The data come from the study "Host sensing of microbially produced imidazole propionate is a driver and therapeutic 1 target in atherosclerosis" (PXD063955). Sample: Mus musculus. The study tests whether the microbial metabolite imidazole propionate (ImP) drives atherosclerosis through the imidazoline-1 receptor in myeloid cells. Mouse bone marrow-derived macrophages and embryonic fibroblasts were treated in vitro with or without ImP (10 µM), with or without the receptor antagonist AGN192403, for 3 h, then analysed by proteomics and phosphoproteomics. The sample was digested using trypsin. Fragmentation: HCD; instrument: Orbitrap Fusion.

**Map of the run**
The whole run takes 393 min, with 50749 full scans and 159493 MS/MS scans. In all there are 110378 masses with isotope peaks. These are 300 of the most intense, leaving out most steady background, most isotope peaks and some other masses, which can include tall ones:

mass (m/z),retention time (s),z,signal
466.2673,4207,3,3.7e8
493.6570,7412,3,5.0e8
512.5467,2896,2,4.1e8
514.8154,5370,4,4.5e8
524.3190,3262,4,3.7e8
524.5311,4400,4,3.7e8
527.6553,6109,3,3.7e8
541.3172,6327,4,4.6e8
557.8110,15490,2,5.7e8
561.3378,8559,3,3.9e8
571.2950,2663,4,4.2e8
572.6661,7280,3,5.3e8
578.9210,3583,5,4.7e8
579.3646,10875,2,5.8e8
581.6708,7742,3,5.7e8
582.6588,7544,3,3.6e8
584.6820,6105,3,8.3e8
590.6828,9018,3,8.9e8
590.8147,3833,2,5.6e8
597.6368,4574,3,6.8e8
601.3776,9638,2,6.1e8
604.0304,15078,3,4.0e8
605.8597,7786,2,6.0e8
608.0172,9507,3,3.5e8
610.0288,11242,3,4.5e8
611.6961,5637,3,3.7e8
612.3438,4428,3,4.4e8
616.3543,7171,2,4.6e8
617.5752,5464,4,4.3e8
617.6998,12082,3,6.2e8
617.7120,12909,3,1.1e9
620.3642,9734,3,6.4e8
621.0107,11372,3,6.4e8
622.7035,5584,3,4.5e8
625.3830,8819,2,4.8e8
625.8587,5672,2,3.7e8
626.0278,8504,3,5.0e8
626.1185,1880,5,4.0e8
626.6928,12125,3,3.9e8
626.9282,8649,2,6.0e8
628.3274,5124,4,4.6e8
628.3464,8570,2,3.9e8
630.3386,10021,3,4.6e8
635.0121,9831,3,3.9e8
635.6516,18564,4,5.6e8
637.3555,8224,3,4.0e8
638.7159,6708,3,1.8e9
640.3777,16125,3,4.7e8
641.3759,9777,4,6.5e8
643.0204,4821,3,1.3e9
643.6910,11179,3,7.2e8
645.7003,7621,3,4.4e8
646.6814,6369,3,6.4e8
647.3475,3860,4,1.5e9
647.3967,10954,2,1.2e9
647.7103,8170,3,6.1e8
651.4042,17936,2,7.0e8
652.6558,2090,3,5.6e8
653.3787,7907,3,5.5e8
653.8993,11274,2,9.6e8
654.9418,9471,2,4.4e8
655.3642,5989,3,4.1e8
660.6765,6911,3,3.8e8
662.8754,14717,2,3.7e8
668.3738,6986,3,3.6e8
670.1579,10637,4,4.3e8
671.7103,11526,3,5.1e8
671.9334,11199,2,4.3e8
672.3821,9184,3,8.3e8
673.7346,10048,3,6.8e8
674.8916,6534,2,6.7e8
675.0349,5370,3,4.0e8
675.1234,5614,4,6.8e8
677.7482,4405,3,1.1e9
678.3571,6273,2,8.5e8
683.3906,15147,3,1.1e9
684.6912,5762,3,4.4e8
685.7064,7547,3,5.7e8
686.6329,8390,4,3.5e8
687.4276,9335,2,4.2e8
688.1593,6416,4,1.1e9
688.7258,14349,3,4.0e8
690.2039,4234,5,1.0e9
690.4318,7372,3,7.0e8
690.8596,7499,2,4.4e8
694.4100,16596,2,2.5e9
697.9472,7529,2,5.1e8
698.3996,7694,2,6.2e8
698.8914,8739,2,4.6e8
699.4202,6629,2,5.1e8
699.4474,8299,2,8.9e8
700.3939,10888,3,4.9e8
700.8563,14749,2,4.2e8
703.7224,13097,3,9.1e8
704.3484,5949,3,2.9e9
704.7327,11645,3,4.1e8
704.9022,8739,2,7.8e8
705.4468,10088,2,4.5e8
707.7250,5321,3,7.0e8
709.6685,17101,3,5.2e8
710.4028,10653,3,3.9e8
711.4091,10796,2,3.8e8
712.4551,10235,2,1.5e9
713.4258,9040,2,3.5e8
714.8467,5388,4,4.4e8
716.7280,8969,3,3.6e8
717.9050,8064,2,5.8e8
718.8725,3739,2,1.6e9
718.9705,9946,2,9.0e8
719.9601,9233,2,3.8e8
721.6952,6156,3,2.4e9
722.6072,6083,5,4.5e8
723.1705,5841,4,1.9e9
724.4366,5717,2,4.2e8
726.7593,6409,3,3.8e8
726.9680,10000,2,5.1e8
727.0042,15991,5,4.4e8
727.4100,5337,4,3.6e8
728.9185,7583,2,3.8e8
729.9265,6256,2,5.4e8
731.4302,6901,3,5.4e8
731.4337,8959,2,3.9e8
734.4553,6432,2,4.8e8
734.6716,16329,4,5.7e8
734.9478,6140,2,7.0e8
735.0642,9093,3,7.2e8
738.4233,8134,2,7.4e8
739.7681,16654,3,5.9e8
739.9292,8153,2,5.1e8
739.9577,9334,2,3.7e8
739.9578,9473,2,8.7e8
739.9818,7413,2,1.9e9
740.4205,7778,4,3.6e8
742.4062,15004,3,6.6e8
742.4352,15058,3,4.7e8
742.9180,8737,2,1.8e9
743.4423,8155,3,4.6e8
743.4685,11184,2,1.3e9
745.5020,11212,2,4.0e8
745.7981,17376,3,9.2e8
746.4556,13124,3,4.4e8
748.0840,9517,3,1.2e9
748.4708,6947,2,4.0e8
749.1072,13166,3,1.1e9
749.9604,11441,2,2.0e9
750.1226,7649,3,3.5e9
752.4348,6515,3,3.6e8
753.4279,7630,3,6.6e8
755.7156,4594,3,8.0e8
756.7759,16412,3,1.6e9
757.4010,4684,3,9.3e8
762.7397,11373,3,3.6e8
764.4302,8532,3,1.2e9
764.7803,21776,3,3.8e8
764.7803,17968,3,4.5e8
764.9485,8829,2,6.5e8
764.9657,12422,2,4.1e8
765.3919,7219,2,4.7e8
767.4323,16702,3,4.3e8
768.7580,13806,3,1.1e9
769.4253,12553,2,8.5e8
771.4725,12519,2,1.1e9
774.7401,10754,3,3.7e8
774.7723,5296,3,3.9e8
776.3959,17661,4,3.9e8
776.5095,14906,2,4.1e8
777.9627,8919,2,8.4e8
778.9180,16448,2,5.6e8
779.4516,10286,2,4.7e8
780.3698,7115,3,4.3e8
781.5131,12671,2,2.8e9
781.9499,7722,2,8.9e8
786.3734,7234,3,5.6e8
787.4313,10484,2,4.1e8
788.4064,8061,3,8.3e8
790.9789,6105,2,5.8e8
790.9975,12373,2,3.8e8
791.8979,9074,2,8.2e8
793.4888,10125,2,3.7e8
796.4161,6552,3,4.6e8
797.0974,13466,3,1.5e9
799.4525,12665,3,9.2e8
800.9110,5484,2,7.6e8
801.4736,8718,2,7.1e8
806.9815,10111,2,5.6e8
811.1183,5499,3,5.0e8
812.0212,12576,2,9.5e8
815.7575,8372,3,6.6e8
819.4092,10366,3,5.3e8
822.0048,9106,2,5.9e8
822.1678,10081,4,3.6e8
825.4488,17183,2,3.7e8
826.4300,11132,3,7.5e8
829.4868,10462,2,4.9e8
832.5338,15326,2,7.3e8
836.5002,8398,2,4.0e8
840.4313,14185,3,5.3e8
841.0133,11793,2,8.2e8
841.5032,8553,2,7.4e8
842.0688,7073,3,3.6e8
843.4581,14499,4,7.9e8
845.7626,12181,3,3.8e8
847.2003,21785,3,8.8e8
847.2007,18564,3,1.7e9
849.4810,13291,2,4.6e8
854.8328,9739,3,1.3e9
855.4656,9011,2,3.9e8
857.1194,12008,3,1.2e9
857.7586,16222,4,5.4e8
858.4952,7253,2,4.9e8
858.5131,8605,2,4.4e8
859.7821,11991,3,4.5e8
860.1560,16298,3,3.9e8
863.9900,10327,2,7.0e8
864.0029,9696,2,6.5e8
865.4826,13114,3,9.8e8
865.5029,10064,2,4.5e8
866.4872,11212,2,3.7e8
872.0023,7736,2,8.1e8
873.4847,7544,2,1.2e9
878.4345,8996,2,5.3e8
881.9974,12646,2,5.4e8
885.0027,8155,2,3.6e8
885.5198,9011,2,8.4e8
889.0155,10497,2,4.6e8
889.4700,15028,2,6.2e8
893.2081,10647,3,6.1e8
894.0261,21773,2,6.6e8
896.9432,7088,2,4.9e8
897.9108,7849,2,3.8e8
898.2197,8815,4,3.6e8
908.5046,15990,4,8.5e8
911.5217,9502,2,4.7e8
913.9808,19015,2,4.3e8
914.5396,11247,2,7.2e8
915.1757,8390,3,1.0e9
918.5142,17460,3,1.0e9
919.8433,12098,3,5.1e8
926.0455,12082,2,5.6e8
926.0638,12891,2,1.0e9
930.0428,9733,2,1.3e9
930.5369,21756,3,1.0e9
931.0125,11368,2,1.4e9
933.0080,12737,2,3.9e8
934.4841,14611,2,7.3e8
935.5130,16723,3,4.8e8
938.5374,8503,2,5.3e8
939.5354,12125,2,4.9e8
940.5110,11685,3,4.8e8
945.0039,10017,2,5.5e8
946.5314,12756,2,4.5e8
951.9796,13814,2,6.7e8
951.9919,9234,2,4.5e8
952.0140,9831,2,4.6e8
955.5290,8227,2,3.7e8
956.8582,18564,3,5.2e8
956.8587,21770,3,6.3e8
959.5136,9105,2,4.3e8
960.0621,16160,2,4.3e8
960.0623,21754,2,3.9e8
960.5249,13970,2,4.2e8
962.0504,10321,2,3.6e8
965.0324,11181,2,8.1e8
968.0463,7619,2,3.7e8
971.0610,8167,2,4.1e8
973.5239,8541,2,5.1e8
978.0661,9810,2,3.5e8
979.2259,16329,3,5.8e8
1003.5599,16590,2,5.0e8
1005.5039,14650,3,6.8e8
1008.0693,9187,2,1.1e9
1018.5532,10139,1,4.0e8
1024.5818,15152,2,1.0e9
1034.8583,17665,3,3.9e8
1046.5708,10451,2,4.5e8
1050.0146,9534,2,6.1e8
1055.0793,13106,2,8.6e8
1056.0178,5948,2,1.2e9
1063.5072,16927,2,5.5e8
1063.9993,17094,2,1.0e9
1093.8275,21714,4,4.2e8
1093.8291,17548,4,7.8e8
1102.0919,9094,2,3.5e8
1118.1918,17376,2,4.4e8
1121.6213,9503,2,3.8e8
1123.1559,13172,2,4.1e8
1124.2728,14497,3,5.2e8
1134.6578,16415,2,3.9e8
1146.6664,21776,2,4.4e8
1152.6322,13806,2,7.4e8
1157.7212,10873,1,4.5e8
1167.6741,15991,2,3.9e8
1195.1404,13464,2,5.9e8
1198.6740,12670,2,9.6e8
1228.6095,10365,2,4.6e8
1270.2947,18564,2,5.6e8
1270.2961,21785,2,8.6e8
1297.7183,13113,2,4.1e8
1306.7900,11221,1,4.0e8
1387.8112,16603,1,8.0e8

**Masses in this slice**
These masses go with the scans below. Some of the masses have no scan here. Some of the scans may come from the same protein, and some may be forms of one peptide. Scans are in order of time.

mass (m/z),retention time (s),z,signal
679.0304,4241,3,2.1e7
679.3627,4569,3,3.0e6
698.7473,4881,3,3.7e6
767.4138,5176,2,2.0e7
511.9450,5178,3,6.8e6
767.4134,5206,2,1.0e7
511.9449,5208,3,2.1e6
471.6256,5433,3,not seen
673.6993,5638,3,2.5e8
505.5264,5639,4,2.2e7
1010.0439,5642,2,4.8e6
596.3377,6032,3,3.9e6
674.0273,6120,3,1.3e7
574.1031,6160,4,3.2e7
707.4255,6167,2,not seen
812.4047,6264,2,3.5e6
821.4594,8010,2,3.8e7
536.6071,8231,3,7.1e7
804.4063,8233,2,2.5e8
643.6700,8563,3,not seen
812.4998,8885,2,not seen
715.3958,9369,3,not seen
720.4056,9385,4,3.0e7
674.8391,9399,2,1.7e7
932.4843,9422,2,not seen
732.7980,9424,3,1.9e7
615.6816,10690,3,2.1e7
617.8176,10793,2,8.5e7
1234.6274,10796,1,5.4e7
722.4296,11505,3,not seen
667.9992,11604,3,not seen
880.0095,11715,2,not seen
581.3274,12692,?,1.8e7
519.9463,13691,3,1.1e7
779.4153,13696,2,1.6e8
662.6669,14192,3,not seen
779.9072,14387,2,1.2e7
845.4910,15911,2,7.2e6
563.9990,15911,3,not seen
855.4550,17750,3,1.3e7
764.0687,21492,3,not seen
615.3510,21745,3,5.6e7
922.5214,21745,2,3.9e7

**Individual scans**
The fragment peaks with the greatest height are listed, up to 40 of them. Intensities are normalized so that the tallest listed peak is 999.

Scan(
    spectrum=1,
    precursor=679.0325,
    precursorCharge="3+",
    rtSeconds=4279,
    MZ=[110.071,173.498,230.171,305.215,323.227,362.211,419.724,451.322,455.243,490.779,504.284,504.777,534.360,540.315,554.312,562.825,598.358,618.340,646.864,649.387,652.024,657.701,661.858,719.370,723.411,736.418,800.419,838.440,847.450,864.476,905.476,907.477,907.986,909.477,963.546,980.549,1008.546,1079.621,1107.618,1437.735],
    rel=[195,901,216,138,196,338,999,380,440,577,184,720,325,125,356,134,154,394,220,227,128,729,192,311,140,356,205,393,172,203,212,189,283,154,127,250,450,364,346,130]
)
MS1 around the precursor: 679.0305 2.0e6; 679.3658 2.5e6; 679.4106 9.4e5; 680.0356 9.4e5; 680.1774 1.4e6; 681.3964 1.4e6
Peptide candidates: {"(tmtpro)-RFDDAVVQSDM(ox)K(tmtpro)": 0.99}
Annotation: intact tag at 305.215 | b3++ at 362.211 | b4++ at 419.724 | y1 at 451.322 | b5++ at 455.243 | b6++ at 504.777 | y2-CH4SO at 534.360 | b7++ at 554.312 | y2 at 598.358 | b8++ at 618.340 | y3-CH4SO at 649.387 | prec-CH4SO+++ at 657.701 | b9++ at 661.858 | b10++ at 719.370 | b3 at 723.411 | y4-CH4SO at 736.418 | y4 at 800.419 | b4 at 838.440 | y5-CH4SO at 864.476 | b5 at 909.477 | y6-CH4SO at 963.546 | a6 at 980.549 | b6 at 1008.546 | a7 at 1079.621 | b7 at 1107.618 | b10 at 1437.735

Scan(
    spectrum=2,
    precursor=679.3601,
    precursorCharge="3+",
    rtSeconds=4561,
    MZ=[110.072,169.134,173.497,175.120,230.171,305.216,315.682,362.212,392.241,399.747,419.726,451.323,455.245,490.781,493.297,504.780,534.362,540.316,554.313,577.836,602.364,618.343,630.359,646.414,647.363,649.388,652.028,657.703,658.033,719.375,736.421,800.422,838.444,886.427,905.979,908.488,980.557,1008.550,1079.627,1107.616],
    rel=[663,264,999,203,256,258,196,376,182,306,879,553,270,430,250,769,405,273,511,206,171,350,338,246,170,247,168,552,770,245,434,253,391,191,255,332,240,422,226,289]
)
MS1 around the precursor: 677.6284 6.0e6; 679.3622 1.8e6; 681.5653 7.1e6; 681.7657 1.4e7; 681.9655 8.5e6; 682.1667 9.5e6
Peptide candidates: {"(tmtpro)-RFDDAVVQSDM(ox)K(tmtpro) isolated at M+1": 0.90}
Annotation: intact tag at 305.216 | b3++ at 362.212 | b4++ at 419.726 | y1 at 451.323 | b5++ at 455.245 | b6++ at 504.780 | y2-CH4SO at 534.362 | b7++ at 554.313 | b8++ at 618.343 | y3-CH4SO at 649.388 | prec-CH4SO+++ at 657.703 | prec-CH4SO+++ isotope at 658.033 | b10++ at 719.375 | y4-CH4SO at 736.421 | y4 at 800.422 | b4 at 838.444 | a6 at 980.557 | b6 at 1008.550 | a7 at 1079.627 | b7 at 1107.616

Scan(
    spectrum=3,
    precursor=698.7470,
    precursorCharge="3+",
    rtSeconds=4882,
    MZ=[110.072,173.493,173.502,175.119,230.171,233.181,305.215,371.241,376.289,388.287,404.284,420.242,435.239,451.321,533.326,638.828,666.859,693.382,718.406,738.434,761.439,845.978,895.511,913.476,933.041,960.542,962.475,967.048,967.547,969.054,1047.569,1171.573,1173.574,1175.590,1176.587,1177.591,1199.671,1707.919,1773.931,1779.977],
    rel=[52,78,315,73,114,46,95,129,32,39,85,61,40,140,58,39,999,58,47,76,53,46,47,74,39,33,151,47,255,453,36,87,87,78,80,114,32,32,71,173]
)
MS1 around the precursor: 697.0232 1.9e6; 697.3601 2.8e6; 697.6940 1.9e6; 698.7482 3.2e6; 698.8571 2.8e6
Peptide candidates: {"(tmtpro)-VQ(deam)VEYK(tmtpro)GETK(tmtpro)": 0.80}
Annotation: intact tag at 305.215 | a1 at 376.289 | b1 at 404.284 | y1 at 451.321 | b2 at 533.326 | y4 at 738.434 | b4 at 761.439 | y9++ at 845.978

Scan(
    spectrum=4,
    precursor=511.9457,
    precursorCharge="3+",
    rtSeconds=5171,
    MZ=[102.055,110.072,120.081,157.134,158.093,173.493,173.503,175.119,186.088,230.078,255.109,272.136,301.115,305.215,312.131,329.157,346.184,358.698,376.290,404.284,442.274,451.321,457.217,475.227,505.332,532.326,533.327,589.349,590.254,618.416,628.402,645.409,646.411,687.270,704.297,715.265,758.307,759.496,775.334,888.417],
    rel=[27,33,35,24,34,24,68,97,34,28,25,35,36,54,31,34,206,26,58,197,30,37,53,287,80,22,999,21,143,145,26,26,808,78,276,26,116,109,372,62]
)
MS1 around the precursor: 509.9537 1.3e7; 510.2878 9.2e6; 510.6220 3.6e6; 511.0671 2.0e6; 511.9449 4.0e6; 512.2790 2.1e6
Peptide candidates: {"(tmtpro)-VEIIANDQ(deam)GNR": 0.99}
Annotation: Imm-E at 102.055 | y1-NH3 at 158.093 | y1 at 175.119 | int(AN) at 186.088 | int(ND) at 230.078 | y2-NH3 at 272.136 | int(AND) at 301.115 | intact tag at 305.215 | y3-NH3 at 329.157 | y3 at 346.184 | a1 at 376.290 | b1 at 404.284 | y4-H2O at 457.217 | y4 at 475.227 | a2 at 505.332 | b2 at 533.327 | y5 at 590.254 | a3 at 618.416 | b3-H2O at 628.402 | b3 at 646.411 | y6-NH3 at 687.270 | y6 at 704.297 | y7-NH3 at 758.307 | b4 at 759.496 | y7 at 775.334 | y8 at 888.417

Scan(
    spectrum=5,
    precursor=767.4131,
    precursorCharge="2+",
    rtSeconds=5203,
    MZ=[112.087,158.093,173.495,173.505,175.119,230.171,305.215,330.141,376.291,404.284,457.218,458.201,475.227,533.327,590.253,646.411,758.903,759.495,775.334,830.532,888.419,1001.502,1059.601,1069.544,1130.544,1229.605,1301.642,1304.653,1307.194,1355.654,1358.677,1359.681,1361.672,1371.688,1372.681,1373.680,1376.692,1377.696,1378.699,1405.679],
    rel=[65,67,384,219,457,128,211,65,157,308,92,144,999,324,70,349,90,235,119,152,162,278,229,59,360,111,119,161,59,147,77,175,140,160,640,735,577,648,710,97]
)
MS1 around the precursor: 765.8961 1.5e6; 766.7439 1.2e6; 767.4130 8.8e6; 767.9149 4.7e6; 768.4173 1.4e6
Same neutral mass as scan 4, in a different charge state. A modification may sit on another residue here, which would move the fragments between the two sites. The peaks in common include scan 4's b2, b3, b4, y1, y4, y5, y7 and y8.
Peptide candidates: {"(tmtpro)-VEIIANDQGN(deam)R": 0.98}
Annotation: Imm-R-NH3 at 112.087 | y1-NH3 at 158.093 | y1 at 175.119 | intact tag at 305.215 | y3-NH3 at 330.141 | a1 at 376.291 | b1 at 404.284 | y4-H2O at 457.218 | y4-NH3 at 458.201 | y4 at 475.227 | b2 at 533.327 | y5 at 590.253 | b3 at 646.411 | prec-NH3++ at 758.903 | b4 at 759.495 | y7 at 775.334 | b5 at 830.532 | y8 at 888.419 | y9 at 1001.502 | b7 at 1059.601 | y10 at 1130.544

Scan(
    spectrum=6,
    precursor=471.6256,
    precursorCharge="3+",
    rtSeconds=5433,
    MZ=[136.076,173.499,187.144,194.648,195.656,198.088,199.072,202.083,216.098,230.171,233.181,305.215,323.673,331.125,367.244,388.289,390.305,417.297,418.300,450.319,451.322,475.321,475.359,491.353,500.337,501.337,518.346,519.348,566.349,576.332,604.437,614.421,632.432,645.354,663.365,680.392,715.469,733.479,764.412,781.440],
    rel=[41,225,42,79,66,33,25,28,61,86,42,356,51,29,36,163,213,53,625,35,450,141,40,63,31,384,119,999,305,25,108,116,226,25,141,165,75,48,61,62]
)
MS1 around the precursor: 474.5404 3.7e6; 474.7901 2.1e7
Peptide candidates: {"(tmtpro)-ITITNDK(tmtpro)": 0.99}
Annotation: int(TN-H2O) at 198.088 | int(TN) at 216.098 | intact tag at 305.215 | int(TND) at 331.125 | a1 at 390.305 | b1 at 418.300 | y1 at 451.322 | a2 at 491.353 | b2-H2O at 501.337 | b2 at 519.348 | y2 at 566.349 | a3 at 604.437 | b3-H2O at 614.421 | b3 at 632.432 | y3-NH3 at 663.365 | y3 at 680.392 | b4-H2O at 715.469 | b4 at 733.479 | y4-NH3 at 764.412 | y4 at 781.440

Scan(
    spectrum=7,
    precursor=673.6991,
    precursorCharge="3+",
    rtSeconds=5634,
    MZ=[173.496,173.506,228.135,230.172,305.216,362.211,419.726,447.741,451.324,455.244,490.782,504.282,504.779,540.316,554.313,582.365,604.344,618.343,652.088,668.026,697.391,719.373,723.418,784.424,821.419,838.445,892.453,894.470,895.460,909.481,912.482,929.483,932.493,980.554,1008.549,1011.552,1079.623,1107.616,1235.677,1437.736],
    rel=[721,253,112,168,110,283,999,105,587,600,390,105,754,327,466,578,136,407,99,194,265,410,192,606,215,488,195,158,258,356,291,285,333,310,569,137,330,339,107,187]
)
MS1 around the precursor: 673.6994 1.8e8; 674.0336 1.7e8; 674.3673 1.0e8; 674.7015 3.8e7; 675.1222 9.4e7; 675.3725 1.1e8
Against scan 1, the neutral mass is about 16.00 Da lighter. Shared peaks include scan 1's b6, b6++, b7, b7++, b8++, b10, b10++ and y1. Shifted by that mass: scan 1's y2 to 582.365, y4 to 784.424.
Peptide candidates: {"(tmtpro)-RFDDAVVQSDMK(tmtpro)": 0.99}
Annotation: int(VQ) at 228.135 | intact tag at 305.216 | b3++ at 362.211 | b4++ at 419.726 | y5-H2O++ at 447.741 | y1 at 451.324 | b5++ at 455.244 | b6++ at 504.779 | b7++ at 554.313 | y2 at 582.365 | b8++ at 618.343 | prec-NH3+++ at 668.026 | y3 at 697.391 | b10++ at 719.373 | b3 at 723.418 | y4 at 784.424 | b4-NH3 at 821.419 | b4 at 838.445 | b5-NH3 at 892.453 | y5-H2O at 894.470 | y5-NH3 at 895.460 | b5 at 909.481 | y5 at 912.482 | a6 at 980.554 | b6 at 1008.549 | y6 at 1011.552 | a7 at 1079.623 | b7 at 1107.616 | b8 at 1235.677 | b10 at 1437.736

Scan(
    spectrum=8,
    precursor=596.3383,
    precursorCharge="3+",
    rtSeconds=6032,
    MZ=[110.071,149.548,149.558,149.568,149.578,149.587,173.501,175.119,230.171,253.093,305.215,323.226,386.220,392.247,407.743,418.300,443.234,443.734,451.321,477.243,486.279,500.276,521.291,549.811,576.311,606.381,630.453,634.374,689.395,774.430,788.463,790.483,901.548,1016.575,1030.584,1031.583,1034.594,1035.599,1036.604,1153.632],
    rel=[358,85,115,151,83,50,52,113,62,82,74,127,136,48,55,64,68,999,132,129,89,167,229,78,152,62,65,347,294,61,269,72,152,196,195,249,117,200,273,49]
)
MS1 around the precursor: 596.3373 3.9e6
Peptide candidates: {"(tmtpro)-SQ(deam)IHDIVLVGGSTR": 0.99}
Annotation: Imm-H at 110.071 | y1 at 175.119 | int(HD) at 253.093 | intact tag at 305.215 | b4++ at 386.220 | b1 at 392.247 | b5++ at 443.734 | y5 at 477.243 | b6++ at 500.276 | b2 at 521.291 | b7++ at 549.811 | y6 at 576.311 | a3 at 606.381 | b3 at 634.374 | y7 at 689.395 | y8 at 788.463 | y9 at 901.548 | y10 at 1016.575 | y11 at 1153.632

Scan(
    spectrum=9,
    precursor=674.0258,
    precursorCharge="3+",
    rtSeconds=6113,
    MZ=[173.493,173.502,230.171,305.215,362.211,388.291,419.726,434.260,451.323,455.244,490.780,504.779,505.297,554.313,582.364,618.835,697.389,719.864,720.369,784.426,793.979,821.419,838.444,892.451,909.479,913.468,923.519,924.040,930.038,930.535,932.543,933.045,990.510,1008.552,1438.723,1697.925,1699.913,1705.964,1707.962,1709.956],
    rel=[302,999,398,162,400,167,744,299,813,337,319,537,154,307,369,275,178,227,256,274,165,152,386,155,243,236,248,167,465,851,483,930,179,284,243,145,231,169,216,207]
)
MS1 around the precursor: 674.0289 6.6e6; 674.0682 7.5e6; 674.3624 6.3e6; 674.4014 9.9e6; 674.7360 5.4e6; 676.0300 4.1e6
Relative to scan 7, the neutral mass is about 0.98 Da heavier. Recurring here: scan 7's b5++, b6, b6++, b7++, y1, y2, y3 and y4. Moved by the same mass, divided by the ion's charge: scan 7's b8++ to 618.835, b10 to 1438.723, b10++ to 719.864, y5 to 913.468.
Peptide candidates: {"(tmtpro)-RFDDAVVQ(deam)SDMK(tmtpro)": 0.99}
Annotation: intact tag at 305.215 | b3++ at 362.211 | b4++ at 419.726 | y1 at 451.323 | b5++ at 455.244 | b6++ at 504.779 | b7++ at 554.313 | y2 at 582.364 | b8++ at 618.835 | y3 at 697.389 | b10++ at 719.864 | b10++ isotope at 720.369 | y4 at 784.426 | b4-NH3 at 821.419 | b4 at 838.444 | b5-NH3 at 892.451 | b5 at 909.479 | y5 at 913.468 | b6 at 1008.552 | b10 at 1438.723

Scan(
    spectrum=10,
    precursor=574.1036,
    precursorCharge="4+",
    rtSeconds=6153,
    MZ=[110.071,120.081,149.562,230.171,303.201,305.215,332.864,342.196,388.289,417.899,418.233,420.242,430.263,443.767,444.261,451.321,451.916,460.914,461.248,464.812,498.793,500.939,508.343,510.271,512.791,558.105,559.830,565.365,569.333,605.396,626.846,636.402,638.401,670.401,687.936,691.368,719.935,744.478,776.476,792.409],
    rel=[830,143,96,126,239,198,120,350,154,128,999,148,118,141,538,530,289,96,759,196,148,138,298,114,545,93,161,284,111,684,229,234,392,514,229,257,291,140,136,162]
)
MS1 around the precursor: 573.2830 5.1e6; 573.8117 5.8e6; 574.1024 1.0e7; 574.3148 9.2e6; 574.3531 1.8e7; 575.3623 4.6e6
Peptide candidates: {"(tmtpro)-K(tmtpro)QM(ox)VIDVLHPGK(tmtpro)": 0.99}
Annotation: Imm-H at 110.071 | y3++ at 303.201 | intact tag at 305.215 | y1 at 451.321 | y2 at 508.343 | prec-CH4SO++++ at 558.105 | y3 at 605.396 | b6++ at 670.401 | b7++ at 719.935 | b8++ at 776.476

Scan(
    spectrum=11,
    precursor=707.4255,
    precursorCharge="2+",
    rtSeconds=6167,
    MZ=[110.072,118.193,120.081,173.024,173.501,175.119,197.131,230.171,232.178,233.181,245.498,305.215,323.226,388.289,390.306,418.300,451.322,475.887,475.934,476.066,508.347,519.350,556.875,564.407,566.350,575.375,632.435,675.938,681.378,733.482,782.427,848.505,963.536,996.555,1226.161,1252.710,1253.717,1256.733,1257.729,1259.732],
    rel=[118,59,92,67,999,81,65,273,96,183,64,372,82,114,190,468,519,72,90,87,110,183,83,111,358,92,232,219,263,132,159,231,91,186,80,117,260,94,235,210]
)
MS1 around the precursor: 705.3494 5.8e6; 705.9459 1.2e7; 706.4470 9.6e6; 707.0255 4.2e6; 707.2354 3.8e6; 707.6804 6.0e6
Against scan 6, this peptide measures about 0.98 Da heavier. Recurring here: scan 6's b1, b2, b3, b4, y1 and y2. Moved by the same mass: that scan's y3 to 681.378, y4 to 782.427.
Peptide candidates: {"(tmtpro)-ITITN(deam)DK(tmtpro)": 0.99}
Annotation: intact tag at 305.215 | a1 at 390.306 | b1 at 418.300 | y1 at 451.322 | b2 at 519.350 | y2 at 566.350 | b3 at 632.435 | y3 at 681.378 | b4 at 733.482 | y4 at 782.427 | b5 at 848.505 | b6 at 963.536 | y6 at 996.555

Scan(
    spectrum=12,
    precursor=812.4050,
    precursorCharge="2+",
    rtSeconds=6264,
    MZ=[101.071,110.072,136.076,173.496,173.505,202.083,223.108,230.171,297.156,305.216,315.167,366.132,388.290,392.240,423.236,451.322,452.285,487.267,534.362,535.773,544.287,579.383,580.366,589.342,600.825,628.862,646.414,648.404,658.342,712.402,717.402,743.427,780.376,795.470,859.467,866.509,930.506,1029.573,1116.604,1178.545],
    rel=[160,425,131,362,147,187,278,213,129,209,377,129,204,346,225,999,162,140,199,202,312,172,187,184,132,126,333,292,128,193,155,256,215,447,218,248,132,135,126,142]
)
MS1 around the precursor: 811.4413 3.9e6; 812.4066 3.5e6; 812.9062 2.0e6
Peptide candidates: {"NSLESYAFNM(ox)K(tmtpro)": 0.99}
Annotation: Imm-Y at 136.076 | b2 at 202.083 | b3-H2O at 297.156 | intact tag at 305.216 | b3 at 315.167 | y1 at 451.322 | y2-CH4SO at 534.362 | y3-CH4SO at 648.404 | y3 at 712.402 | y4-CH4SO at 795.470 | y4 at 859.467 | y5-CH4SO at 866.509 | y5 at 930.506 | y6-CH4SO at 1029.573 | y7-CH4SO at 1116.604

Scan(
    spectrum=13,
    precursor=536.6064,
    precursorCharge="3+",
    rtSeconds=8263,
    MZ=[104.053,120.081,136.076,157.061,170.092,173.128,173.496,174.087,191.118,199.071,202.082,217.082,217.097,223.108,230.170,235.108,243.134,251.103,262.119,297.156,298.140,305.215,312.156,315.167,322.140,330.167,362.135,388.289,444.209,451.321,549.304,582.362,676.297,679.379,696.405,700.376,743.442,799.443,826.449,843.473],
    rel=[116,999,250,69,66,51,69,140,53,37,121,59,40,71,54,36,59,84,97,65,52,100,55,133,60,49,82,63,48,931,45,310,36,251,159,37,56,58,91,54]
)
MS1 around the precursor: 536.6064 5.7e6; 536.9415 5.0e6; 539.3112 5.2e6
Against scan 12, this peptide measures about 16.00 Da lighter. Recurring here: scan 12's b2, b3 and y1. Moved by the same mass: that scan's y3 to 696.405, y4 to 843.473.
Peptide candidates: {"NSLESYAFNMK(tmtpro)": 0.99}
Annotation: Imm-M at 104.053 | Imm-F at 120.081 | Imm-Y at 136.076 | a2 at 174.087 | int(ES-H2O) at 199.071 | b2 at 202.082 | int(ES) at 217.082 | int(SY-CO) at 223.108 | int(YA) at 235.108 | int(LE) at 243.134 | int(SY) at 251.103 | int(FN) at 262.119 | b3-H2O at 297.156 | b3-NH3 at 298.140 | intact tag at 305.215 | int(SLE-H2O) at 312.156 | b3 at 315.167 | int(SYA) at 322.140 | int(SLE) at 330.167 | b4 at 444.209 | y1 at 451.321 | y2 at 582.362 | b6-H2O at 676.297 | y3-NH3 at 679.379 | y3 at 696.405 | y4-NH3 at 826.449 | y4 at 843.473

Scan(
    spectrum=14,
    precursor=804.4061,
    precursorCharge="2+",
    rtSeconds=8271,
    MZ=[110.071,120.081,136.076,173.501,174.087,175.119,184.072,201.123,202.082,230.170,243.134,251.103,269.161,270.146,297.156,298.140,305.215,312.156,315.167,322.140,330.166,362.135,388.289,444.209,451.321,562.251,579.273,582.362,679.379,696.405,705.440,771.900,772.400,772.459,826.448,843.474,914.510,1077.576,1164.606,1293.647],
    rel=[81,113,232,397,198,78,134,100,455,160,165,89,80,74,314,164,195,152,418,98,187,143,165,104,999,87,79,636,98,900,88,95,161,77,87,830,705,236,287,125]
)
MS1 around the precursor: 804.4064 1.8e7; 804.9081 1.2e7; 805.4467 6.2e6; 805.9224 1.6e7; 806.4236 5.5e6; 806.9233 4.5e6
The same neutral mass as scan 13, in a different charge state and at about the same time. Shared peaks include scan 13's b2, b3, b4, y1, y2, y3 and y4.
Peptide candidates: {"NSLESYAFNMK(tmtpro)": 0.99}
Annotation: Imm-F at 120.081 | Imm-Y at 136.076 | a2 at 174.087 | b2-H2O at 184.072 | int(SL) at 201.123 | b2 at 202.082 | int(LE) at 243.134 | int(SY) at 251.103 | b3-H2O at 297.156 | b3-NH3 at 298.140 | intact tag at 305.215 | int(SLE-H2O) at 312.156 | b3 at 315.167 | int(SYA) at 322.140 | int(SLE) at 330.166 | b4 at 444.209 | y1 at 451.321 | y2 at 582.362 | y3-NH3 at 679.379 | y3 at 696.405 | y4-NH3 at 826.448 | y4 at 843.474 | y5 at 914.510 | y6 at 1077.576 | y7 at 1164.606 | y8 at 1293.647

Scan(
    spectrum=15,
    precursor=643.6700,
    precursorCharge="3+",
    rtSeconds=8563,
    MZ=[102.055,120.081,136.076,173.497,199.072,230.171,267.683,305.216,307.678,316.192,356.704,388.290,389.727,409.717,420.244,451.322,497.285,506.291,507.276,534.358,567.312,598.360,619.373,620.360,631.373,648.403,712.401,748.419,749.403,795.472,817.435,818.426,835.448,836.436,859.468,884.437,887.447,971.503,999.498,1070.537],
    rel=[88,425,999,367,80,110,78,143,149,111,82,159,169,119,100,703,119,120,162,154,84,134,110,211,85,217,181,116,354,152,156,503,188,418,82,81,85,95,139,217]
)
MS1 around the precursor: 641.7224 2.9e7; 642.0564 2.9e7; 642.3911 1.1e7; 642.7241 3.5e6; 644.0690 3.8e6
Compared with scan 12, the neutral mass is about 305.19 Da heavier. The peaks in common include scan 12's y1, y3 and y4. Shifted by that mass: scan 12's b2 to 507.276, b3 to 620.360.
Peptide candidates: {"(tmtpro)-N(deam)SLESYAFNM(ox)K(tmtpro)": 0.99}
Annotation: Imm-E at 102.055 | Imm-F at 120.081 | Imm-Y at 136.076 | intact tag at 305.216 | y3++ at 356.704 | b1 at 420.244 | y1 at 451.322 | b2 at 507.276 | y2-CH4SO at 534.358 | y2 at 598.360 | b3 at 620.360 | y3-CH4SO at 648.403 | y3 at 712.401 | b4 at 749.403 | y4-CH4SO at 795.472 | b5-H2O at 818.426 | b5 at 836.436 | y4 at 859.468 | a6 at 971.503 | b6 at 999.498 | b7 at 1070.537

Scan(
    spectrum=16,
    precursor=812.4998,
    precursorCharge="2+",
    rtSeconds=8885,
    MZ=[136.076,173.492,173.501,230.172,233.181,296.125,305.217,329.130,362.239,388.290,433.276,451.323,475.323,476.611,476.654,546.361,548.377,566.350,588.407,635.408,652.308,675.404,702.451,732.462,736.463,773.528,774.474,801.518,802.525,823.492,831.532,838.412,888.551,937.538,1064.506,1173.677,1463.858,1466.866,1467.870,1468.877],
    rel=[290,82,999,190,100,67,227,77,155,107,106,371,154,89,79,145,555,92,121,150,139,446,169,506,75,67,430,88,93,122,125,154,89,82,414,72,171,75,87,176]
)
Peptide candidates: {"(tmtpro)-GILNVSAVDK(tmtpro)": 0.99}
Annotation: intact tag at 305.217 | b1 at 362.239 | y1 at 451.323 | b2 at 475.323 | y2 at 566.350 | b3 at 588.407 | b4 at 702.451 | y4 at 736.463 | a5 at 773.528 | b5 at 801.518 | y5 at 823.492 | b6 at 888.551 | b9 at 1173.677

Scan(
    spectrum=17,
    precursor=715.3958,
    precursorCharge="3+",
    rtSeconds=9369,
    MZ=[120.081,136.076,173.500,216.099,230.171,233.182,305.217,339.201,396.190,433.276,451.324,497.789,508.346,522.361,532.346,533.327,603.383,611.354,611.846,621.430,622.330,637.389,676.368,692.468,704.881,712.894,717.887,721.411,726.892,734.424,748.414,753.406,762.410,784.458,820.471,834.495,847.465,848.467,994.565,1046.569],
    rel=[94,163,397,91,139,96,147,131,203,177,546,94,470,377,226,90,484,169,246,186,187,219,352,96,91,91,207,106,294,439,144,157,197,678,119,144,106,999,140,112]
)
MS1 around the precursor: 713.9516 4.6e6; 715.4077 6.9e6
Peptide candidates: {"(tmtpro)-QVAMNPTNTVFDAK(tmtpro)": 0.99}
Annotation: Imm-F at 120.081 | int(TN) at 216.099 | intact tag at 305.217 | b1 at 433.276 | y1 at 451.324 | y2 at 522.361 | b2 at 532.346 | b3 at 603.383 | y3 at 637.389 | b4 at 734.424 | y4 at 784.458 | a5 at 820.471 | b5 at 848.467 | b7 at 1046.569

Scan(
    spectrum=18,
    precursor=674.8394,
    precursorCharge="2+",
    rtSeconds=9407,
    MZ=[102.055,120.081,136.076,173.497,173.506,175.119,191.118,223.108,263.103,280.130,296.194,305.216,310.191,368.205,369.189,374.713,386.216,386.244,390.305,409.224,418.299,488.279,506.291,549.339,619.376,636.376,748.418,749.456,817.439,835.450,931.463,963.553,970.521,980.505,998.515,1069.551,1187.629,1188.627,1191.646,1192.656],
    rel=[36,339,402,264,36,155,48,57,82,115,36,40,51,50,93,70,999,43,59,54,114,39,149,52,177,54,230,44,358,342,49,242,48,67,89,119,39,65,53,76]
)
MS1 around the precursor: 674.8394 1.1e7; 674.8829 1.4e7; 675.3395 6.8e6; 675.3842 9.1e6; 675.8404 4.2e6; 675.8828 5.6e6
Peptide candidates: {"(tmtpro)-NSLESYAFN": 0.99}
Annotation: Imm-E at 102.055 | Imm-F at 120.081 | Imm-Y at 136.076 | y2-NH3 at 263.103 | y2 at 280.130 | intact tag at 305.216 | b2-H2O at 488.279 | b2 at 506.291 | b3 at 619.376 | b4 at 748.418 | b5-H2O at 817.439 | b5 at 835.450 | a6 at 970.521 | b6-H2O at 980.505 | b6 at 998.515 | b7 at 1069.551

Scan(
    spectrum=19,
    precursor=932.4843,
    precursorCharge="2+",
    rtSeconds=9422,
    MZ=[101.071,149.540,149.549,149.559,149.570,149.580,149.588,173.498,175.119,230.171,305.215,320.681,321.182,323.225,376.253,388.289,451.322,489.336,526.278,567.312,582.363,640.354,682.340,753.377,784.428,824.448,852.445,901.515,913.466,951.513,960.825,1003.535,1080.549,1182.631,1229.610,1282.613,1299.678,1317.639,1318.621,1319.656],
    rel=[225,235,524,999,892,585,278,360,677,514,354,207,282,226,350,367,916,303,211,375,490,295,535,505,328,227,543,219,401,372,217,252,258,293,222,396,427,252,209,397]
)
Against scan 9, this peptide measures about 156.10 Da lighter. Recurring here: that scan's y1, y2, y4 and y5. Shifted by that mass: that scan's b4 to 682.340 (b3 here), b5 to 753.377 (b4 here), b6 to 852.445 (b5 here), b10 to 1282.613 (b9 here).
Peptide candidates: {"(tmtpro)-FDDAVVQ(deam)SDMK(tmtpro)": 0.99}
Annotation: intact tag at 305.215 | y1 at 451.322 | b2 at 567.312 | y2 at 582.363 | b3 at 682.340 | b4 at 753.377 | y4 at 784.428 | a5 at 824.448 | b5 at 852.445 | y5 at 913.466 | b6 at 951.513 | b7 at 1080.549 | y8 at 1182.631 | b9 at 1282.613

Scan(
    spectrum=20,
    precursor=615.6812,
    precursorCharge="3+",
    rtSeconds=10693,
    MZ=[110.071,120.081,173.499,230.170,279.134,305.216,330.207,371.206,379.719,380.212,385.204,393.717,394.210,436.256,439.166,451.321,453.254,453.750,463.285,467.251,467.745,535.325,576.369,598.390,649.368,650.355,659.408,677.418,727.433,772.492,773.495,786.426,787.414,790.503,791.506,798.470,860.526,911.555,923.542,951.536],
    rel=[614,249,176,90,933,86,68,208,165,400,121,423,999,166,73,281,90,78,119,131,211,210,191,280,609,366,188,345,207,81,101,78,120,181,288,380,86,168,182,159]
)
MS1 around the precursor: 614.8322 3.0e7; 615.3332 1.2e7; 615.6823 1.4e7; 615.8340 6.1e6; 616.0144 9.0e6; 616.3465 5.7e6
Peptide candidates: {"(tmtpro)-MVN(deam)HFIAEFK(tmtpro)": 0.75, "(tmtpro)-MVNHFIAEFK(tmtpro) isolated at M+1": 0.20}
Deamidation and a 13C precursor both add about 1 Da.
Annotation, assuming the first: Imm-H at 110.071 | Imm-F at 120.081 | intact tag at 305.216 | b4-H2O++ at 385.204 | b4++ at 394.210 | b1 at 436.256 | y1 at 451.321 | b5++ at 467.745 | b2 at 535.325 | y2 at 598.390 | b3 at 650.355 | y3 at 727.433 | b4 at 787.414 | y4 at 798.470 | y5 at 911.555

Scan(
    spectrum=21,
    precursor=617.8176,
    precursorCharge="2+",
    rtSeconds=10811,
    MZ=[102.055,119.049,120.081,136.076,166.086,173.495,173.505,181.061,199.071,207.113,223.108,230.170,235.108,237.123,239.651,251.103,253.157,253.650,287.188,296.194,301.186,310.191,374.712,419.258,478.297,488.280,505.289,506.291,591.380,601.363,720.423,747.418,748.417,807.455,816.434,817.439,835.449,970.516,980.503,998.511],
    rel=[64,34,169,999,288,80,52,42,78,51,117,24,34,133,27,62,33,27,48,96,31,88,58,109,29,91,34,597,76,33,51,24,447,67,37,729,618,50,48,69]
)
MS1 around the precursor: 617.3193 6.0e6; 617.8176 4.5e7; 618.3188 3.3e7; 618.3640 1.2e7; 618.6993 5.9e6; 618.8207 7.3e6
Against scan 18, this peptide measures about 114.04 Da lighter. The peaks in common include scan 18's b2, b4, b5 and b6. Moved by the same mass: that scan's y2 to 166.086 (y1 here).
Peptide candidates: {"(tmtpro)-NSLESYAF": 0.99}
Annotation: Imm-E at 102.055 | Imm-F at 120.081 | Imm-Y at 136.076 | y1 at 166.086 | int(YA-CO) at 207.113 | int(SY-CO) at 223.108 | int(YA) at 235.108 | y2 at 237.123 | int(SY) at 251.103 | b1 at 419.258 | a2 at 478.297 | b2-H2O at 488.280 | b2 at 506.291 | a3 at 591.380 | b3-H2O at 601.363 | a4 at 720.423 | b4 at 748.417 | a5 at 807.455 | b5-H2O at 817.439 | b5 at 835.449 | a6 at 970.516 | b6-H2O at 980.503 | b6 at 998.511

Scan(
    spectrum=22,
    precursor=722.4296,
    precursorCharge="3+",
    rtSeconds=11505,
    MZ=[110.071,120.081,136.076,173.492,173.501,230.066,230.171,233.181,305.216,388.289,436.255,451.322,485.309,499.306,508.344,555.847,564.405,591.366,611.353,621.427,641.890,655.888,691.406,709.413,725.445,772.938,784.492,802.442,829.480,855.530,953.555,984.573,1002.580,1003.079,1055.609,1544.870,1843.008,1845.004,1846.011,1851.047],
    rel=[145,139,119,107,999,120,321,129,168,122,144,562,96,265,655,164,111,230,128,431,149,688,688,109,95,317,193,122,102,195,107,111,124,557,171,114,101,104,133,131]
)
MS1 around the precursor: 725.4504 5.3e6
Peptide candidates: {"(tmtpro)-MK(tmtpro)EIAEAYLGK(tmtpro)": 0.99}
Annotation: Imm-Y at 136.076 | intact tag at 305.216 | b1 at 436.255 | y1 at 451.322 | b3++ at 499.306 | y2 at 508.344 | b4++ at 555.847 | b5++ at 591.366 | y3 at 621.427 | b6++ at 655.888 | b7++ at 691.406 | b8++ at 772.938 | y4 at 784.492 | b9++ at 829.480 | y5 at 855.530 | y6 at 984.573 | y7 at 1055.609 | b8 at 1544.870

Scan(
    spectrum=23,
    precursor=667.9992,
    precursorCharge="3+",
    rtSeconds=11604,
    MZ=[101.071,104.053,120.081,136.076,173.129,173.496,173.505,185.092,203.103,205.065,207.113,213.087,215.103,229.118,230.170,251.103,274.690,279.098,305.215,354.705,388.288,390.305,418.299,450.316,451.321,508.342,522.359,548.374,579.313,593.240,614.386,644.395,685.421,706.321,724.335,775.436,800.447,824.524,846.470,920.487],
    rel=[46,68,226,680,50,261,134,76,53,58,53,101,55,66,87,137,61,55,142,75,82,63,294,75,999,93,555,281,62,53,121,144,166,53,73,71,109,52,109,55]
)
Peptide candidates: {"TTGFGM(ox)IYDSLDYAK(tmtpro)": 0.90}
Annotation: Imm-M at 104.053 | Imm-F at 120.081 | Imm-Y at 136.076 | b2-H2O at 185.092 | b2 at 203.103 | int(GM(ox)) at 205.065 | int(LD) at 229.118 | int(YD-CO) at 251.103 | int(YD) at 279.098 | intact tag at 305.215 | y1 at 451.321 | y2 at 522.359 | b6-H2O at 593.240 | y3 at 685.421 | b7-H2O at 706.321 | b7 at 724.335 | y4 at 800.447

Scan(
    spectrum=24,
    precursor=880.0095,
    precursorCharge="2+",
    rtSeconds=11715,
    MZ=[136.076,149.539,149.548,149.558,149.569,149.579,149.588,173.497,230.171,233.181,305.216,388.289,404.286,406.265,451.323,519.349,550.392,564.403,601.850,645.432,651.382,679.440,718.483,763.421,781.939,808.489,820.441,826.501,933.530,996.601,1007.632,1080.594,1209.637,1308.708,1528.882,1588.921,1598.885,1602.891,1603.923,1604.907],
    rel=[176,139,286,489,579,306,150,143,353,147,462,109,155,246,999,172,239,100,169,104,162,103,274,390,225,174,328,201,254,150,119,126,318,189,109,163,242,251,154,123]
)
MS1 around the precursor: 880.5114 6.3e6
Peptide candidates: {"(tmtpro)-TIEDGIFEVK(tmtpro)": 0.99}
Annotation: intact tag at 305.216 | b1 at 406.265 | y1 at 451.323 | b2 at 519.349 | y2 at 550.392 | y3 at 679.440 | b4 at 763.421 | y4-H2O at 808.489 | b5 at 820.441 | y4 at 826.501 | b6 at 933.530 | b7 at 1080.594 | b8 at 1209.637 | b9 at 1308.708

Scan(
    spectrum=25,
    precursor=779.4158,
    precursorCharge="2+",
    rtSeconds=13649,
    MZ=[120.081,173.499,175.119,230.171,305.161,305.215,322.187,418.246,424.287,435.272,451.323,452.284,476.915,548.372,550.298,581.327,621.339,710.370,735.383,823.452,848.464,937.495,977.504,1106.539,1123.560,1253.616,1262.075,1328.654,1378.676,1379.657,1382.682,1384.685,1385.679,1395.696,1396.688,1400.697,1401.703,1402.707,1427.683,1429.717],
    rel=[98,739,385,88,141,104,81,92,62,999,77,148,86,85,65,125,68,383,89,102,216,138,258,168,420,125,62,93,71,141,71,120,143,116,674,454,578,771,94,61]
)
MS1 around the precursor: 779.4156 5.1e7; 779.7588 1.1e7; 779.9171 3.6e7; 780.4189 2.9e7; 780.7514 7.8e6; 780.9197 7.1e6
Peptide candidates: {"(tmtpro)-FEELNADLFR": 0.99}
Annotation: Imm-F at 120.081 | y1 at 175.119 | y2-NH3 at 305.161 | intact tag at 305.215 | y2 at 322.187 | y3-NH3 at 418.246 | a1 at 424.287 | y3 at 435.272 | b1 at 452.284 | y4 at 550.298 | b2 at 581.327 | y5 at 621.339 | b3 at 710.370 | y6 at 735.383 | b4 at 823.452 | y7 at 848.464 | b5 at 937.495 | y8 at 977.504 | y9 at 1106.539 | b7 at 1123.560

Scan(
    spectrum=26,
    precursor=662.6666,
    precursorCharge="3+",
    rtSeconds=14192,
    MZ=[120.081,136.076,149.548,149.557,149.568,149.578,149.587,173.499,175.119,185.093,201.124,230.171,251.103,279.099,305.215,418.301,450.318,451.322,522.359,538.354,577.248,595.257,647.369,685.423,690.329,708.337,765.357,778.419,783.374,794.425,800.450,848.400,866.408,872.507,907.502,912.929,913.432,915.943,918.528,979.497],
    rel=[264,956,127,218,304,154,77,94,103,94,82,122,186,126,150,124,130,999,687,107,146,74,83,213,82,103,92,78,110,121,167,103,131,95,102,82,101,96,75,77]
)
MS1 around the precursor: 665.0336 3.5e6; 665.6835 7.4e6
Relative to scan 23, this peptide measures about 16.00 Da lighter. Recurring here: scan 23's y1, y2, y3 and y4. Shifted by that mass: that scan's b7 to 708.337.
Peptide candidates: {"TTGFGMIYDSLDYAK(tmtpro)": 0.90}
Annotation: Imm-F at 120.081 | Imm-Y at 136.076 | b2-H2O at 185.093 | int(SL) at 201.124 | int(YD-CO) at 251.103 | int(YD) at 279.099 | intact tag at 305.215 | y1 at 451.322 | y2 at 522.359 | b6-H2O at 577.248 | b6 at 595.257 | y3 at 685.423 | b7-H2O at 690.329 | b7 at 708.337 | y4 at 800.450

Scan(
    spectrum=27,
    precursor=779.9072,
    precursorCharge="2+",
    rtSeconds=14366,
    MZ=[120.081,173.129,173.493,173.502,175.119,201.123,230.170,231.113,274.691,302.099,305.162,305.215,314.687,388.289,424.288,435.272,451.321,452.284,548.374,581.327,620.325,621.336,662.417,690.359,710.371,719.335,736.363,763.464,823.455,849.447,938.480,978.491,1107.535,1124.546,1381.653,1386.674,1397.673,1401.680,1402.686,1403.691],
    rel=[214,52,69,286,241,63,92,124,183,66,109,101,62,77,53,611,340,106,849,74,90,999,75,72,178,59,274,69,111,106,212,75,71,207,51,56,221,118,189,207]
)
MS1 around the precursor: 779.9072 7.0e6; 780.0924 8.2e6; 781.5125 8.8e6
Compared with scan 25, this peptide measures about 0.98 Da heavier. The peaks in common include that scan's b1, b2, b3, b4, y1, y3 and y5. Shifted by that mass: scan 25's b5 to 938.480, b7 to 1124.546, y6 to 736.363, y7 to 849.447, y8 to 978.491.
Peptide candidates: {"(tmtpro)-FEELN(deam)ADLFR": 0.99}
Annotation: Imm-F at 120.081 | y1 at 175.119 | int(N(deam)AD) at 302.099 | y2-NH3 at 305.162 | intact tag at 305.215 | a1 at 424.288 | y3 at 435.272 | b1 at 452.284 | b2 at 581.327 | y5 at 621.336 | b3 at 710.371 | y6-NH3 at 719.335 | y6 at 736.363 | b4 at 823.455 | y7 at 849.447 | b5 at 938.480 | y8 at 978.491 | y9 at 1107.535 | b7 at 1124.546

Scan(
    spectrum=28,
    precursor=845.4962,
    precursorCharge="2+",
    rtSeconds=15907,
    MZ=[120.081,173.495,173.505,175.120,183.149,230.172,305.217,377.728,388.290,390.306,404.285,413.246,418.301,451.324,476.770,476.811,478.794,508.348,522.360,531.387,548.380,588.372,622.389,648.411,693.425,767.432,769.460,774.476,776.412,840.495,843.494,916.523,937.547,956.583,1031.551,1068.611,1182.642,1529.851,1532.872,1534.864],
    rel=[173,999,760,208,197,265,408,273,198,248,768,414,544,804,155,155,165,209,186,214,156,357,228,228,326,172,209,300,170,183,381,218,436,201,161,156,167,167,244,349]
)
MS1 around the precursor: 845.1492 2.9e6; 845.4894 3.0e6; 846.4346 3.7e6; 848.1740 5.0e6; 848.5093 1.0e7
Peptide candidates: {"(tmtpro)-LLQDFFNGK(tmtpro)": 0.99}
Annotation: Imm-F at 120.081 | intact tag at 305.217 | a1 at 390.306 | b1 at 418.301 | y1 at 451.324 | y2 at 508.348 | b2 at 531.387 | y3 at 622.389 | y4 at 769.460 | b4 at 774.476 | y5 at 916.523 | y6 at 1031.551 | b6 at 1068.611
Probable second peptide in the scan: (tmtpro)-VPSPSALLVDNPTPFGNAK(tmtpro), charge 3, m/z 844.81; its peaks: y2 at 522.360 | b3 at 588.372 | y4 at 693.425 | y5 at 840.495 | b6 at 843.494 | y6 at 937.547 | b7 at 956.583

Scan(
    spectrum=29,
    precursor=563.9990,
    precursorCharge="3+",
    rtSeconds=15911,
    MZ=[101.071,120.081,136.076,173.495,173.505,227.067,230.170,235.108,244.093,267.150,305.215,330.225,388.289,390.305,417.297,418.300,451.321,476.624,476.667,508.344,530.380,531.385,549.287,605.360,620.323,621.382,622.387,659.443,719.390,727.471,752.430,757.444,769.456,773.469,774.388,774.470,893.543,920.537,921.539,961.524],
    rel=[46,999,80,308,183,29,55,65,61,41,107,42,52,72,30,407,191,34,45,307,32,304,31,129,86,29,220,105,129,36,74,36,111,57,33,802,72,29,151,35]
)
The same neutral mass as scan 28, in a different charge state and at about the same time. Recurring here: scan 28's b1, b2, b4, y1, y2, y3 and y4.
Peptide candidates: {"(tmtpro)-LLQDFFNGK(tmtpro)": 0.99}
Annotation: Imm-Q at 101.071 | Imm-F at 120.081 | int(QD) at 244.093 | intact tag at 305.215 | a1 at 390.305 | b1 at 418.300 | y1 at 451.321 | y2 at 508.344 | b2 at 531.385 | y3-NH3 at 605.360 | y3 at 622.387 | b3 at 659.443 | y4-NH3 at 752.430 | b4-NH3 at 757.444 | y4 at 769.456 | b4 at 774.470 | a5 at 893.543 | b5 at 921.539

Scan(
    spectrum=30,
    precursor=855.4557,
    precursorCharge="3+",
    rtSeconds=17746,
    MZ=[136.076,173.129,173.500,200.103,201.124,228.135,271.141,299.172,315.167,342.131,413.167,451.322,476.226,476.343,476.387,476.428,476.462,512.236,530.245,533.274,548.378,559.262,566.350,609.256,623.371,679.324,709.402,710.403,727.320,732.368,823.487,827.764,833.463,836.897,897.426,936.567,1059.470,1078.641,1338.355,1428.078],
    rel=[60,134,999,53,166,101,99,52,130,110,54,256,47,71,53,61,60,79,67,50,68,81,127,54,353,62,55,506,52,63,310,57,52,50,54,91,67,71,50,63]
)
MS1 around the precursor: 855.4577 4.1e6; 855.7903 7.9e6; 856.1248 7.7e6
Peptide candidates: {"SINPDEAVAYGAAVQAAILSGDK(tmtpro)": 0.99}
Annotation: Imm-Y at 136.076 | a2 at 173.129 | int(QA) at 200.103 | b2 at 201.124 | int(IN) at 228.135 | int(QAA) at 271.141 | int(AVQ) at 299.172 | b3 at 315.167 | int(PDE) at 342.131 | int(PDEA) at 413.167 | y1 at 451.322 | int(PDEAV) at 512.236 | y2 at 566.350 | y3 at 623.371 | y4 at 710.403 | b7 at 727.320 | y5 at 823.487 | b9 at 897.426 | y6 at 936.567 | y8 at 1078.641

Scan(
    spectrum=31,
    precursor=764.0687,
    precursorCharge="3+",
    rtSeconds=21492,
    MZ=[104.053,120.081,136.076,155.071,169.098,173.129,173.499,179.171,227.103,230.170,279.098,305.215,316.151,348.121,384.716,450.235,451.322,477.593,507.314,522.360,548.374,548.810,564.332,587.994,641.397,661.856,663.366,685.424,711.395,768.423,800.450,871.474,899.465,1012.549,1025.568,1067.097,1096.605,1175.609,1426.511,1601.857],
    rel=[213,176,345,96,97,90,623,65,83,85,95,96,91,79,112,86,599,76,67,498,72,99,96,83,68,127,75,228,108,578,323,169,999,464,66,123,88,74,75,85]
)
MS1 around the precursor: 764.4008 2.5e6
Against scan 26, this peptide measures about 304.21 Da heavier. The peaks in common include scan 26's y1, y2, y3 and y4. Moved by the same mass: that scan's b6 to 899.465, b7 to 1012.549.
Peptide candidates: {"(tmtpro)-TTGFGMIYDSLDYAK(tmtpro)": 0.99}
Annotation: Imm-M at 104.053 | Imm-F at 120.081 | Imm-Y at 136.076 | int(YD) at 279.098 | intact tag at 305.215 | int(DSL) at 316.151 | y1 at 451.322 | b2 at 507.314 | y2 at 522.360 | b3 at 564.332 | y3 at 685.424 | b4 at 711.395 | b5 at 768.423 | y4 at 800.450 | a6 at 871.474 | b6 at 899.465 | b7 at 1012.549 | b8 at 1175.609

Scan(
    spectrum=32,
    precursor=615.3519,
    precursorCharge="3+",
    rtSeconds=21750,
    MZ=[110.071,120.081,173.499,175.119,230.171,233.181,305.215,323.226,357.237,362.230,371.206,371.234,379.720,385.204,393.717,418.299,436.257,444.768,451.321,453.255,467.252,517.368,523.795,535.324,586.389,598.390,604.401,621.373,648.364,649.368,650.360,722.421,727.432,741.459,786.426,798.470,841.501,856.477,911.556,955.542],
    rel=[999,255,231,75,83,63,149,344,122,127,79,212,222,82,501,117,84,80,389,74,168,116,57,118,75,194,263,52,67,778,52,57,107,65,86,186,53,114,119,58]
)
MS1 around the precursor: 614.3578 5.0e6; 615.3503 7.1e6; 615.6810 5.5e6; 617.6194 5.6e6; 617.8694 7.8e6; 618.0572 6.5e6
Peptide candidates: {"(tmtpro)-MVNHFIAEFK(tmtpro)": 0.99}
Annotation: Imm-H at 110.071 | Imm-F at 120.081 | intact tag at 305.215 | b4-NH3++ at 385.204 | b4++ at 393.717 | b1 at 436.257 | y1 at 451.321 | b5++ at 467.252 | b6++ at 523.795 | b2 at 535.324 | y2 at 598.390 | a3 at 621.373 | b3 at 649.368 | y3 at 727.432 | b4 at 786.426 | y4 at 798.470 | y5 at 911.556

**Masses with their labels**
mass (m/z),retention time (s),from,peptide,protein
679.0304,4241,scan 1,(tmtpro)-RFDDAVVQSDM(ox)K(tmtpro),Hspa8
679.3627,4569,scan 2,(tmtpro)-RFDDAVVQSDM(ox)K(tmtpro) isolated at M+1,Hspa8
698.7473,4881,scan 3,(tmtpro)-VQ(deam)VEYK(tmtpro)GETK(tmtpro) (uncertain),"Hspa8, if the peptide is right"
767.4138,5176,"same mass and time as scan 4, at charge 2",(tmtpro)-VEIIANDQ(deam)GNR,Hspa8 (or a close relative)
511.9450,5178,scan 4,(tmtpro)-VEIIANDQ(deam)GNR,Hspa8 (or a close relative)
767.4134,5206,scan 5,(tmtpro)-VEIIANDQGN(deam)R,Hspa8 (or a close relative)
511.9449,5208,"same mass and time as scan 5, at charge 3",(tmtpro)-VEIIANDQGN(deam)R,Hspa8 (or a close relative)
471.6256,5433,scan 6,(tmtpro)-ITITNDK(tmtpro),Hspa8 (or a close relative)
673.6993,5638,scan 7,(tmtpro)-RFDDAVVQSDMK(tmtpro),Hspa8
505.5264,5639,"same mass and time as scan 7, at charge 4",(tmtpro)-RFDDAVVQSDMK(tmtpro),Hspa8
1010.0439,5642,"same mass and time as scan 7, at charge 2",(tmtpro)-RFDDAVVQSDMK(tmtpro),Hspa8
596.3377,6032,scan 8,(tmtpro)-SQ(deam)IHDIVLVGGSTR,Hspa8
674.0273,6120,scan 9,(tmtpro)-RFDDAVVQ(deam)SDMK(tmtpro),Hspa8
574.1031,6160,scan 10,(tmtpro)-K(tmtpro)QM(ox)VIDVLHPGK(tmtpro),Rps24
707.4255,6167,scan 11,(tmtpro)-ITITN(deam)DK(tmtpro),Hspa8 (or a close relative)
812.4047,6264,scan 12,NSLESYAFNM(ox)K(tmtpro),Hspa8
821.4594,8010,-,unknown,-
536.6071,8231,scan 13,NSLESYAFNMK(tmtpro),Hspa8
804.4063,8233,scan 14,NSLESYAFNMK(tmtpro),Hspa8
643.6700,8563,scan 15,(tmtpro)-N(deam)SLESYAFNM(ox)K(tmtpro),Hspa8
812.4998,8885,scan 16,(tmtpro)-GILNVSAVDK(tmtpro),Hspa8
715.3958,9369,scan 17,(tmtpro)-QVAMNPTNTVFDAK(tmtpro),Hspa8
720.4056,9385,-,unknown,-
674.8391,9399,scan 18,(tmtpro)-NSLESYAFN,Hspa8
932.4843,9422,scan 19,(tmtpro)-FDDAVVQ(deam)SDMK(tmtpro),Hspa8
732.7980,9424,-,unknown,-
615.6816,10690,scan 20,(tmtpro)-MVN(deam)HFIAEFK(tmtpro) (uncertain),Hspa8
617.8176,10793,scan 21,(tmtpro)-NSLESYAF,Hspa8
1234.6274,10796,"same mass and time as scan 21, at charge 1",(tmtpro)-NSLESYAF,Hspa8
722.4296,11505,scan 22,(tmtpro)-MK(tmtpro)EIAEAYLGK(tmtpro),Hspa8
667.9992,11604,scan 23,TTGFGM(ox)IYDSLDYAK(tmtpro),Rps24
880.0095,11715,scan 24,(tmtpro)-TIEDGIFEVK(tmtpro),Hspa8 (or a close relative)
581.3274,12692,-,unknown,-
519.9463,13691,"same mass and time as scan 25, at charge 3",(tmtpro)-FEELNADLFR,Hspa8 (or a close relative)
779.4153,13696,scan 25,(tmtpro)-FEELNADLFR,Hspa8 (or a close relative)
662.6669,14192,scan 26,TTGFGMIYDSLDYAK(tmtpro),Rps24
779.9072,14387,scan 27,(tmtpro)-FEELN(deam)ADLFR,Hspa8 (or a close relative)
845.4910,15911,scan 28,(tmtpro)-LLQDFFNGK(tmtpro),Hspa8 (or a close relative)
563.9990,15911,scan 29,(tmtpro)-LLQDFFNGK(tmtpro),Hspa8 (or a close relative)
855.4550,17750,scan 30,SINPDEAVAYGAAVQAAILSGDK(tmtpro),Hspa8
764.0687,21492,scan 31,(tmtpro)-TTGFGMIYDSLDYAK(tmtpro),Rps24
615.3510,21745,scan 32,(tmtpro)-MVNHFIAEFK(tmtpro),Hspa8
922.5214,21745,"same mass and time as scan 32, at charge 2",(tmtpro)-MVNHFIAEFK(tmtpro),Hspa8

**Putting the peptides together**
- Scans 1, 2, 4, 5, 6, 7, 8, 9, 11, 12, 13, 14, 15, 16, 17, 18, 19, 20, 21, 22, 24, 25, 27, 28, 29, 30 and 32: 16 peptides of Heat shock cognate 71 kDa protein (Hspa8, P63017). These scans cover residues 26-36, 58-71, 77-88, 127-137, 211-220, 237-246, 302-311, 329-342, 349-357, 362-384, 484-493, 501-507 and 540-550 of its 646 residues. 5 of the peptides could also come from a close relative. Scan 3 may belong here too.
- Scans 10, 23, 26 and 31: 2 peptides of Small ribosomal subunit protein eS24 (Rps24, P62849). These scans cover residues 21-32 and 69-83 of its 133 residues.